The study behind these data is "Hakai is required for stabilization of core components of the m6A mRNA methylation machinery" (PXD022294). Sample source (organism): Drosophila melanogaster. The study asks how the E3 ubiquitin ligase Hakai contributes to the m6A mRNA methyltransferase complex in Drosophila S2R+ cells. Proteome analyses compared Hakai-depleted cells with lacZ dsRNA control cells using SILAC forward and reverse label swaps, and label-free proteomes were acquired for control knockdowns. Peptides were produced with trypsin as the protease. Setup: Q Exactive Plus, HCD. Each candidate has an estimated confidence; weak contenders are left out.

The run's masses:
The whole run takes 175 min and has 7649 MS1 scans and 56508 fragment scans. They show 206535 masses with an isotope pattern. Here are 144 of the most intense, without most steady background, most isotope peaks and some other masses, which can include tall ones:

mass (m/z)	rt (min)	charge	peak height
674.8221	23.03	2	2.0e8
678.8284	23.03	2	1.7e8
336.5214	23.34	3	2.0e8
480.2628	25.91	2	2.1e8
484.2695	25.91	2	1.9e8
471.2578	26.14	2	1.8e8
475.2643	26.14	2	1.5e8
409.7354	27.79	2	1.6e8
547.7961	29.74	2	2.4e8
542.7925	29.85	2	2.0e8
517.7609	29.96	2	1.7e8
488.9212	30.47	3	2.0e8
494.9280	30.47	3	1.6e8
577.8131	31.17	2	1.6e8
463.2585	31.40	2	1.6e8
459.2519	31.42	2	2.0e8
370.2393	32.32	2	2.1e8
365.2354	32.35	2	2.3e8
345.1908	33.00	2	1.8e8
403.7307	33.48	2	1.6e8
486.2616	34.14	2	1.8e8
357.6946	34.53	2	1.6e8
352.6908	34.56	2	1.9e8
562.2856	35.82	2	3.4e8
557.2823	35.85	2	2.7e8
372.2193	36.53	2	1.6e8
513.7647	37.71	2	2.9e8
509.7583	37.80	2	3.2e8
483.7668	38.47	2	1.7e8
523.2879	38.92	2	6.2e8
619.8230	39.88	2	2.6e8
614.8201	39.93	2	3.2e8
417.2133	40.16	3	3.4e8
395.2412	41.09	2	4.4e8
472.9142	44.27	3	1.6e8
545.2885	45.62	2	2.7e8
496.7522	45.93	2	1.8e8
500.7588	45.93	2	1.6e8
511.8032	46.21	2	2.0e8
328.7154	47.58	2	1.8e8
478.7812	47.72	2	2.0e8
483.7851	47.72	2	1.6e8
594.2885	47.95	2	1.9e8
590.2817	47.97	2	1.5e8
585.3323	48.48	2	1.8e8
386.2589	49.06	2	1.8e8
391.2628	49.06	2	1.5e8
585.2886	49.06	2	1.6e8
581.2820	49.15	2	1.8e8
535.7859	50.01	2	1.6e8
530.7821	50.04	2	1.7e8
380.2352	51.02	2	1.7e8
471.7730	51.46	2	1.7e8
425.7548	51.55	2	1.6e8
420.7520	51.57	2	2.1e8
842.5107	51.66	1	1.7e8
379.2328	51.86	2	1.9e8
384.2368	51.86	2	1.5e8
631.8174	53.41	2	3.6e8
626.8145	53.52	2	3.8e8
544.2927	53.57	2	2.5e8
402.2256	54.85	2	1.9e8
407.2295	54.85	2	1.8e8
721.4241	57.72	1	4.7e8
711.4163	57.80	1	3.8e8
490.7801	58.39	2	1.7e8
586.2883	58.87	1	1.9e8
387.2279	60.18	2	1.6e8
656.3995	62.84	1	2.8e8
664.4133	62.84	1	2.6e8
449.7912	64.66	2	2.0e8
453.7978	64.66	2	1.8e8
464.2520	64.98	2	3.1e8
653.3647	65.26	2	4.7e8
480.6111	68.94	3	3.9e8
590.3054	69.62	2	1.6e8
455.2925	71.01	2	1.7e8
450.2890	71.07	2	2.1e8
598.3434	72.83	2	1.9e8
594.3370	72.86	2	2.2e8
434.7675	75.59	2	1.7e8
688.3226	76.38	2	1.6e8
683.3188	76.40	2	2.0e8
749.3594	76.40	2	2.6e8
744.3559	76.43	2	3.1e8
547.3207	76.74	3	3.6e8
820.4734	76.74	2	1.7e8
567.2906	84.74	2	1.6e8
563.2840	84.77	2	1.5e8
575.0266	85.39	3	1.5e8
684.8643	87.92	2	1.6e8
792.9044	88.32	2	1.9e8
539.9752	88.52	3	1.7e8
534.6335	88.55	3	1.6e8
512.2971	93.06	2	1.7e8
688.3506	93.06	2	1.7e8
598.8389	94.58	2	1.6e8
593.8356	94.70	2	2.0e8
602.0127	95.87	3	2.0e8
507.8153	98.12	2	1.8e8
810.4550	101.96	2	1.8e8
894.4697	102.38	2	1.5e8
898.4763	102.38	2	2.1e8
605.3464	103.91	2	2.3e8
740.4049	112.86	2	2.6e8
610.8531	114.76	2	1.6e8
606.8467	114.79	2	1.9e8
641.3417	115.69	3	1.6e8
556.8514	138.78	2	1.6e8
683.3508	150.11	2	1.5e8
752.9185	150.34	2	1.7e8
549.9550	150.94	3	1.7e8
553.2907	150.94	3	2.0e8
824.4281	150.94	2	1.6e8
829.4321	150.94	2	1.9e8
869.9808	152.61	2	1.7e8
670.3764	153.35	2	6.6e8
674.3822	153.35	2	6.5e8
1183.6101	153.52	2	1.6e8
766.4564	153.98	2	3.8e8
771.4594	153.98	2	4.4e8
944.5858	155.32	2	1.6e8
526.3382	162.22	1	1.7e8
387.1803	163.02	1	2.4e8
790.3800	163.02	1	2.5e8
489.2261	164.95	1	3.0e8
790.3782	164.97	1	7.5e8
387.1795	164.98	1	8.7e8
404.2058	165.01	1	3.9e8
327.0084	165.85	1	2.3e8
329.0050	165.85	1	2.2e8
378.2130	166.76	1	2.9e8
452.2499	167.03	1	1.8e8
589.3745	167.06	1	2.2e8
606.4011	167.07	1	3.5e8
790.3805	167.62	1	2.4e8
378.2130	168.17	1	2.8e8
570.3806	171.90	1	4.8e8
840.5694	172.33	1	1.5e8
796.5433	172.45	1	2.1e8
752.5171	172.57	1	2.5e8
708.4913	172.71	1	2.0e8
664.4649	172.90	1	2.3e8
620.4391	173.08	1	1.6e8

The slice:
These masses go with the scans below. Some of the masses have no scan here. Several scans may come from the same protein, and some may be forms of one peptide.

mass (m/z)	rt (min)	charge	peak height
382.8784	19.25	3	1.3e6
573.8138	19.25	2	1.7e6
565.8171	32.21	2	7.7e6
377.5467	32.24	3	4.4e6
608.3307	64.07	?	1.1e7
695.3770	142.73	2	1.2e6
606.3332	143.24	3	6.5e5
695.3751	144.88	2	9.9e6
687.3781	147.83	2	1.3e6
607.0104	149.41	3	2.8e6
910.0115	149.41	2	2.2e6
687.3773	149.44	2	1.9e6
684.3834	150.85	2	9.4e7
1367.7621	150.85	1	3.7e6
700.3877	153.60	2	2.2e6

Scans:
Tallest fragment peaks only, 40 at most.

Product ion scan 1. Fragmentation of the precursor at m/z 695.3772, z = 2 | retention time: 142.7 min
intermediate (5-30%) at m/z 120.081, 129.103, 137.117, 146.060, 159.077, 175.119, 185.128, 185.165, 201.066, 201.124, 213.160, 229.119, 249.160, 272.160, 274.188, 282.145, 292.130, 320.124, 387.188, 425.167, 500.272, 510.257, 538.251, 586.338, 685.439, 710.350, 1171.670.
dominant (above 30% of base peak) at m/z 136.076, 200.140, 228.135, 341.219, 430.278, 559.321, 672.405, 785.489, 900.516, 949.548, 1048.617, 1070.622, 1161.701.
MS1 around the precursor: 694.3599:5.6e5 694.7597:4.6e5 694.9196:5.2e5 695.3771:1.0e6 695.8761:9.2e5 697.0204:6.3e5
What it could be:
1. W[Dioxidation]TGLDLIEGVVR (90%)
Source protein: T-complex protein 1 subunit alpha (CCT1, P12613)
Explained peaks: y1 175.119 | int TGL 272.160 | y2 274.188 | a2 292.130 | b2 320.124 | int TGLD 387.188 | y4 430.278 | y5 559.321 | y11++ 586.338 | y6 672.405 | y7 785.489 | y8 900.516 | y10 1070.622 | y11 1171.670

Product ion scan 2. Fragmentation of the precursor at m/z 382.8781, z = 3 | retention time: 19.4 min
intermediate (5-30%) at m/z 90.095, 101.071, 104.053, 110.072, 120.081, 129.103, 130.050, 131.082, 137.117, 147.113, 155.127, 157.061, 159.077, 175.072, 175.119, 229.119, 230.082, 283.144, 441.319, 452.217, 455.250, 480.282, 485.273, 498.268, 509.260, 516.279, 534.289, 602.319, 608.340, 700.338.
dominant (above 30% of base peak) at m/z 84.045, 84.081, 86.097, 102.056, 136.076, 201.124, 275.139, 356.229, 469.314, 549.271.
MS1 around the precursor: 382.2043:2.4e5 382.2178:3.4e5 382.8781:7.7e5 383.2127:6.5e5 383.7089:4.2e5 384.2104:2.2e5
What it could be:
1. KAGVLEPAM[Oxidation]SK (98%)
Source protein: T-complex protein 1 subunit alpha (CCT1, P12613)
Explained peaks: Imm-E-H2O 84.045 | Imm-K-NH3 84.081 | Imm-L/I 86.097 | Imm-E 102.056 | Imm-M 104.053 | b3-H2O++ 120.081 | y1-H2O 129.103 | y1 147.113 | y5++ 275.139 | b4 356.229 | a5 441.319 | y4 452.217 | b5 469.314 | y5-CH4SO 485.273 | y5 549.271

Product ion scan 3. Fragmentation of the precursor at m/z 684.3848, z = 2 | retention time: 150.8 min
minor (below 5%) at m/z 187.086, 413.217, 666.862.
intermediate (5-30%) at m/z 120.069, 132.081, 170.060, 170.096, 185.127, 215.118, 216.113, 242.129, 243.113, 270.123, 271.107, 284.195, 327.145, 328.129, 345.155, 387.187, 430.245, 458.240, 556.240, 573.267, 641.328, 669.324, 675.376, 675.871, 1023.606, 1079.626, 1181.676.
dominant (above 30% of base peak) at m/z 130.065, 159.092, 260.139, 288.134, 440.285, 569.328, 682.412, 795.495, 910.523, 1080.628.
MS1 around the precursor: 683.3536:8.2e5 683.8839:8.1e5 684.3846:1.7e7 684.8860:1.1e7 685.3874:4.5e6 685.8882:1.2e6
What it could be:
1. WTGLDLIEGVVR[Label:13C(6)15N(4)] (99%)
Source protein: T-complex protein 1 subunit alpha (CCT1, P12613)
Explained peaks: Imm-W 159.092 | y1 185.127 | a2 260.139 | b2-H2O 270.123 | y2 284.195 | b2 288.134 | b3-H2O 327.145 | b3 345.155 | int TGLD 387.187 | a4 430.245 | y4 440.285 | b4 458.240 | y5 569.328 | b5 573.267 | p-H2O++ 675.376 | p-NH3++ 675.871 | y6 682.412 | y7 795.495 | y8 910.523 | y9 1023.606 | y10 1080.628 | y11 1181.676

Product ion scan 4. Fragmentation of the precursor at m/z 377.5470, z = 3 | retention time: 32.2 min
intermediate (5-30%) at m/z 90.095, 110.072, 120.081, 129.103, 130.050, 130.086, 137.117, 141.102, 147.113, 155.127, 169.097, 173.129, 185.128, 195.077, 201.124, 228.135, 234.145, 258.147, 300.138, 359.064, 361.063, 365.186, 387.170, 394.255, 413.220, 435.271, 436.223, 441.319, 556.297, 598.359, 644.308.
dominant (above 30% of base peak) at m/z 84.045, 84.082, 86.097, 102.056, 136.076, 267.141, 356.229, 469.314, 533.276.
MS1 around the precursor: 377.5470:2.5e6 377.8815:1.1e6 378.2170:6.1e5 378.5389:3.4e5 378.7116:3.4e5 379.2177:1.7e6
Relative to scan 2, this peptide measures about 15.99 Da lighter. Recurring here: that scan's b4, b5 and y1. Moved by the same mass, divided by the ion's charge: that scan's y4 to 436.223, y5 to 533.276, y5++ to 267.141.
What it could be:
1. KAGVLEPAMSK (99%)
Source protein: T-complex protein 1 subunit alpha (CCT1, P12613)
Explained peaks: Imm-E-H2O 84.045 | Imm-K-NH3 84.082 | Imm-L/I 86.097 | Imm-E 102.056 | b3-H2O++ 120.081 | y1-H2O 129.103 | y1-NH3 130.086 | int PA-CO 141.102 | y1 147.113 | int PA 169.097 | int AGV 228.135 | y2 234.145 | y5++ 267.141 | int PAM 300.138 | b4 356.229 | y3 365.186 | int PAMS 387.170 | y4 436.223 | a5 441.319 | b5 469.314 | y5 533.276 | b6 598.359 | y6-H2O 644.308

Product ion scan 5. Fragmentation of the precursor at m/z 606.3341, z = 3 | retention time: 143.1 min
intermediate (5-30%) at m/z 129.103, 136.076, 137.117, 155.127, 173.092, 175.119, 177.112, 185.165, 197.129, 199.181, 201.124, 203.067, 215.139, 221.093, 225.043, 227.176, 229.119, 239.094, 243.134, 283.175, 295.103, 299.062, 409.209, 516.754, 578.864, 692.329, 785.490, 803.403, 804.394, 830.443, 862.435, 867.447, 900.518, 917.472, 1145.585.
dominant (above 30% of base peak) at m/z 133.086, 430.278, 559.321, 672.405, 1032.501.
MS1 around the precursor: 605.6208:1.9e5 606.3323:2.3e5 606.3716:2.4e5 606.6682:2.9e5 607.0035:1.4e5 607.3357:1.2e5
Compared with scan 1, the neutral mass is about 427.24 Da heavier. The peaks in common include scan 1's y1, y4, y5, y6, y7 and y8.
What it could be:
1. SDLKW[Oxidation]TGLDLIEGVVR (70%)
2. other (30%)
Source protein: T-complex protein 1 subunit alpha (CCT1, P12613), if the peptide is right
Explained peaks: y1 175.119 | int LI-CO 199.181 | int DL-CO 201.124 | b2 203.067 | int IE-CO 215.139 | int LI 227.176 | int DL 229.119 | int IE 243.134 | y4 430.278 | b9++ 516.754 | y5 559.321 | y6 672.405 | y7 785.490 | b7 804.394 | y8 900.518 | b8 917.472 | b9 1032.501 | b10 1145.585

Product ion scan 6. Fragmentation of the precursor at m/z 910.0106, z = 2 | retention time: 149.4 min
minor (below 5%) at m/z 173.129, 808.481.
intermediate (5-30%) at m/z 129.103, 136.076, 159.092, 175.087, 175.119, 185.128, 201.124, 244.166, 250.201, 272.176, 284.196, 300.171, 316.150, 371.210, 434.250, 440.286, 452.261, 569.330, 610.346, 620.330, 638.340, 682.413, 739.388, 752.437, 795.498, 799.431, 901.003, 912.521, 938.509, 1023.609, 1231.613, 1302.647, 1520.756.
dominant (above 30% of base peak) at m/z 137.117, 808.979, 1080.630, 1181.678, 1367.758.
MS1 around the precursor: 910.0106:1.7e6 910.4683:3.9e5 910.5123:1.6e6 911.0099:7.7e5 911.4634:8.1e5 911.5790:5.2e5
Compared with scan 3, this peptide measures about 451.25 Da heavier. Shared peaks include that scan's y2, y4, y5, y6, y7, y9, y10 and y11. Shifted by that mass: that scan's b2 to 739.388 (b6 here).
What it could be:
1. SDLK[Label:13C(6)15N(2)]WTGLDLIEGVVR[Label:13C(6)15N(4)] (99%)
Source protein: T-complex protein 1 subunit alpha (CCT1, P12613)
Explained peaks: Imm-W 159.092 | y1 185.128 | int LK[Label:13C(6)15N(2)] 250.201 | y2 284.196 | b3 316.150 | b4-H2O 434.250 | y4 440.286 | b4 452.261 | y5 569.330 | a5 610.346 | b5-H2O 620.330 | b5 638.340 | y6 682.413 | b6 739.388 | y13++ 752.437 | y7 795.498 | y14++ 808.979 | p-H2O++ 901.003 | y9 1023.609 | y10 1080.630 | y11 1181.678 | y12 1367.758

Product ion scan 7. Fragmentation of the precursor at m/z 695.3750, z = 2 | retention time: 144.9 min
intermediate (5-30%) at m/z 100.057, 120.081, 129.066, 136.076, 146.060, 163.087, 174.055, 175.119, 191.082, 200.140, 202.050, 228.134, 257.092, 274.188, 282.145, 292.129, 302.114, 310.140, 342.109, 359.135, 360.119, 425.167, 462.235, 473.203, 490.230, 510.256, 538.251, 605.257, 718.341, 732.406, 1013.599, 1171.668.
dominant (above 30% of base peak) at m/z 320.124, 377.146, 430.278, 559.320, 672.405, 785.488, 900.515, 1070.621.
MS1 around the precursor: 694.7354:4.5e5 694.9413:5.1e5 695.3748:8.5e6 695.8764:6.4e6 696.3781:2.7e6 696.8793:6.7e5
Same precursor as scan 1, but 2 min later. The peaks in common include that scan's y2, y4, y5, y6, y7, y8, y10 and y11.
What it could be:
1. W[Dioxidation]TGLDLIEGVVR (90%)
Source protein: T-complex protein 1 subunit alpha (CCT1, P12613)
Explained peaks: y1 175.119 | a1 191.082 | y2 274.188 | a2 292.129 | b2-H2O 302.114 | b2 320.124 | b3-H2O 359.135 | b3 377.146 | y4 430.278 | a4 462.235 | b4 490.230 | y5 559.320 | b5 605.257 | y6 672.405 | b6 718.341 | y7 785.488 | y8 900.515 | y9 1013.599 | y10 1070.621 | y11 1171.668

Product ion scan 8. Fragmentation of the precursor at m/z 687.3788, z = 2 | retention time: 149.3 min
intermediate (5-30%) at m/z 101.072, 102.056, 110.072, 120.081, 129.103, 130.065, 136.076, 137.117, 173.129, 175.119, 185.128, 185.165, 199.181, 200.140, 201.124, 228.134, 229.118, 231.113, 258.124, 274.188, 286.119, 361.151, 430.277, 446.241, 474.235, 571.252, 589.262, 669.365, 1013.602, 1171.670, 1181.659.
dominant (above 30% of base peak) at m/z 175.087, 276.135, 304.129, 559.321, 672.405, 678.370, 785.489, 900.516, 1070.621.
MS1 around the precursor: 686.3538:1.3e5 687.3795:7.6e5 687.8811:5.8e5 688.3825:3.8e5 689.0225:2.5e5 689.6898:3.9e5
Against scan 7, this peptide measures about 15.99 Da lighter. The peaks in common include that scan's y4, y5, y6, y7, y8, y9, y10 and y11. Moved by the same mass: that scan's b2 to 304.129, b3 to 361.151, b4 to 474.235, b5 to 589.262.
What it could be:
1. W[Oxidation]TGLDLIEGVVR (90%)
Source protein: T-complex protein 1 subunit alpha (CCT1, P12613)
Explained peaks: Imm-E 102.056 | a1 175.087 | y1 175.119 | int LD-CO 201.124 | int LD 229.118 | y2 274.188 | a2 276.135 | b2-H2O 286.119 | b2 304.129 | b3 361.151 | y4 430.277 | a4 446.241 | b4 474.235 | y5 559.321 | b5-H2O 571.252 | b5 589.262 | y6 672.405 | p-H2O++ 678.370 | y7 785.489 | y8 900.516 | y9 1013.602 | y10 1070.621 | y11 1171.670

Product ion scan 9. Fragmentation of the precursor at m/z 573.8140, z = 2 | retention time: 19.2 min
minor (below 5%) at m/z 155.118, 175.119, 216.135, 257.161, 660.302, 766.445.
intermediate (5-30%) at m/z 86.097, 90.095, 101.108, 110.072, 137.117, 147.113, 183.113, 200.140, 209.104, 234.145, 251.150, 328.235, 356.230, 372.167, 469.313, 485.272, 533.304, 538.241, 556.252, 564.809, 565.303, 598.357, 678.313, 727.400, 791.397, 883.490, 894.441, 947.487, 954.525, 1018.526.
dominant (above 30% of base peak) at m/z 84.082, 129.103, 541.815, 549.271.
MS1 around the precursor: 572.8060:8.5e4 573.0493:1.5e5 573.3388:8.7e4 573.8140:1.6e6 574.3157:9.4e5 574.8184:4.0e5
The same neutral mass as scan 2, in a different charge state and at about the same time. Shared peaks include that scan's b4, b5, y1 and y5.
What it could be:
1. KAGVLEPAM[Oxidation]SK (99%)
Source protein: T-complex protein 1 subunit alpha (CCT1, P12613)
Explained peaks: Imm-K-NH3 84.082 | Imm-L/I 86.097 | a1 101.108 | y1-H2O 129.103 | y1 147.113 | b2-NH3 183.113 | b2 200.140 | y2-H2O 216.135 | y2 234.145 | b3 257.161 | a4 328.235 | b4 356.230 | b5 469.313 | y5-CH4SO 485.272 | p-CH4SO++ 541.815 | y5 549.271 | p-H2O++ 564.809 | p-NH3++ 565.303 | b6 598.357 | y6-H2O 660.302 | y6 678.313 | y7-CH4SO 727.400 | b8 766.445 | y7 791.397 | y9-CH4SO 883.490 | y9 947.487 | y10-CH4SO 954.525 | y10 1018.526

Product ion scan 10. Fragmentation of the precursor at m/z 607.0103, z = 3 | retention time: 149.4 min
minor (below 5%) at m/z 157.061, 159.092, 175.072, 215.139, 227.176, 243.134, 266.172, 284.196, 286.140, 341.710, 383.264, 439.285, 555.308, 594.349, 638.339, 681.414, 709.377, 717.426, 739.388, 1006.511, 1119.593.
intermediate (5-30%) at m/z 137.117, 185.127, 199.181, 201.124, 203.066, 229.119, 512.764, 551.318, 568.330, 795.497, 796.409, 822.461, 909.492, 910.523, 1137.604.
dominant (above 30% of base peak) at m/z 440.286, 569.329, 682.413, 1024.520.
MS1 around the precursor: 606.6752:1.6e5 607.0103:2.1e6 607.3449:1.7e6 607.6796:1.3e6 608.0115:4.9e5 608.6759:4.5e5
Same neutral mass as scan 6, in a different charge state and at about the same time. Shared peaks include scan 6's b5, b6, y1, y2, y4, y5, y6 and y7.
What it could be:
1. SDLK[Label:13C(6)15N(2)]WTGLDLIEGVVR[Label:13C(6)15N(4)] (99%)
Source protein: T-complex protein 1 subunit alpha (CCT1, P12613)
Explained peaks: Imm-W 159.092 | a2 175.072 | y1 185.127 | int LI-CO 199.181 | int DL-CO 201.124 | b2 203.066 | int IE-CO 215.139 | int LI 227.176 | int DL 229.119 | int IE 243.134 | y2 284.196 | int GLD 286.140 | y6++ 341.710 | y3 383.264 | y4 440.286 | b9++ 512.764 | y5-H2O 551.318 | y5 569.329 | b5 638.339 | y6 682.413 | b6 739.388 | y7 795.497 | b7 796.409 | b8 909.492 | y8 910.523 | b9-H2O 1006.511 | b9 1024.520 | b10-H2O 1119.593 | b10 1137.604

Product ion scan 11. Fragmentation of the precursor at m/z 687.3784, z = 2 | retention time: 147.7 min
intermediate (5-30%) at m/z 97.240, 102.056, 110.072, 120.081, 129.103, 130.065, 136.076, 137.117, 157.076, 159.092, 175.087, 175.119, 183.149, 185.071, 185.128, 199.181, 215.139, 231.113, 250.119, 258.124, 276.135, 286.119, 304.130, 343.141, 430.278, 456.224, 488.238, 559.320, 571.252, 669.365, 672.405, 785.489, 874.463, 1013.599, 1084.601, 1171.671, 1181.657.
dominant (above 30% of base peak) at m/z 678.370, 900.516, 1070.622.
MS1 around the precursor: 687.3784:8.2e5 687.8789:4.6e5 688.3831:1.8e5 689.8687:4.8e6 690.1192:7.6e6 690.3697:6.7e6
Same precursor as scan 8, but 2 min earlier. Recurring here: that scan's y4, y5, y6, y7, y8, y9, y10 and y11.
What it could be:
1. W[Oxidation]TGLDLIEGVVR (90%)
Source protein: T-complex protein 1 subunit alpha (CCT1, P12613)
Explained peaks: Imm-E 102.056 | Imm-W 159.092 | a1 175.087 | y1 175.119 | a2 276.135 | b2-H2O 286.119 | b2 304.130 | b3-H2O 343.141 | y4 430.278 | b4-H2O 456.224 | y5 559.320 | b5-H2O 571.252 | y6 672.405 | p-H2O++ 678.370 | y7 785.489 | y8 900.516 | y9 1013.599 | y10 1070.622 | y11 1171.671

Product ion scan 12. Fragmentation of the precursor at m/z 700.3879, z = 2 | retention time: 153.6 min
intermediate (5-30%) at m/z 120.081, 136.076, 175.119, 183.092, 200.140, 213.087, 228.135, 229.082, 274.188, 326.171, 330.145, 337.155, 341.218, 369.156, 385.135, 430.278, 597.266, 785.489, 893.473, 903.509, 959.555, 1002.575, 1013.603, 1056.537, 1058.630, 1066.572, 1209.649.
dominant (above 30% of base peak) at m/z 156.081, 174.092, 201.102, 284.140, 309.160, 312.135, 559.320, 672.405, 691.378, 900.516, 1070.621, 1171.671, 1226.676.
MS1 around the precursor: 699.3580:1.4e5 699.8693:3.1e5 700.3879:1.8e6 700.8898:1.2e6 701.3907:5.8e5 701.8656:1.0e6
Relative to scan 1, this peptide measures about 10.02 Da heavier. The peaks in common include that scan's y2, y4, y5, y6, y7, y8, y10 and y11. Shifted by that mass: scan 1's b2 to 330.145.
What it could be:
1. [Acetyl]-WTGLDLIEGVVR (85%)
2. other (15%)
Source protein: T-complex protein 1 subunit alpha (CCT1, P12613)
Explained peaks: y1 175.119 | a1 201.102 | y2 274.188 | b2-H2O 312.135 | b2 330.145 | b3-H2O 369.156 | y4 430.278 | y5 559.320 | b5-H2O 597.266 | y6 672.405 | p-H2O++ 691.378 | y7 785.489 | y8 900.516 | y9 1013.603 | y10 1070.621 | y11 1171.671

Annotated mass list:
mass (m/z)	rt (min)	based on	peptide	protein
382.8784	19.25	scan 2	KAGVLEPAM[Oxidation]SK	CCT1
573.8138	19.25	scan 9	KAGVLEPAM[Oxidation]SK	CCT1
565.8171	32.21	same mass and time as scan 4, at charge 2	KAGVLEPAMSK	CCT1
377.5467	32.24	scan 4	KAGVLEPAMSK	CCT1
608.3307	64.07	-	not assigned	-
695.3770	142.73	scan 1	W[Dioxidation]TGLDLIEGVVR	CCT1
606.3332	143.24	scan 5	SDLKW[Oxidation]TGLDLIEGVVR (uncertain)	CCT1, if the peptide is right
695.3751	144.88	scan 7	W[Dioxidation]TGLDLIEGVVR	CCT1
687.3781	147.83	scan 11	W[Oxidation]TGLDLIEGVVR	CCT1
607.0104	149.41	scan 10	SDLK[Label:13C(6)15N(2)]WTGLDLIEGVVR[Label:13C(6)15N(4)]	CCT1
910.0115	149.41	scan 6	SDLK[Label:13C(6)15N(2)]WTGLDLIEGVVR[Label:13C(6)15N(4)]	CCT1
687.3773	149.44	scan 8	W[Oxidation]TGLDLIEGVVR	CCT1
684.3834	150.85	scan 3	WTGLDLIEGVVR[Label:13C(6)15N(4)]	CCT1
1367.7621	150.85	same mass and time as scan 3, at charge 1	WTGLDLIEGVVR[Label:13C(6)15N(4)]	CCT1
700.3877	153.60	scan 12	[Acetyl]-WTGLDLIEGVVR	CCT1

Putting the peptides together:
- Scans 1, 2, 3, 4, 6, 7, 8, 9, 10, 11 and 12: 3 peptides of T-complex protein 1 subunit alpha (CCT1, P12613). These scans cover residues 484-499 and 503-513 of its 557 residues. Scan 5 may belong here too.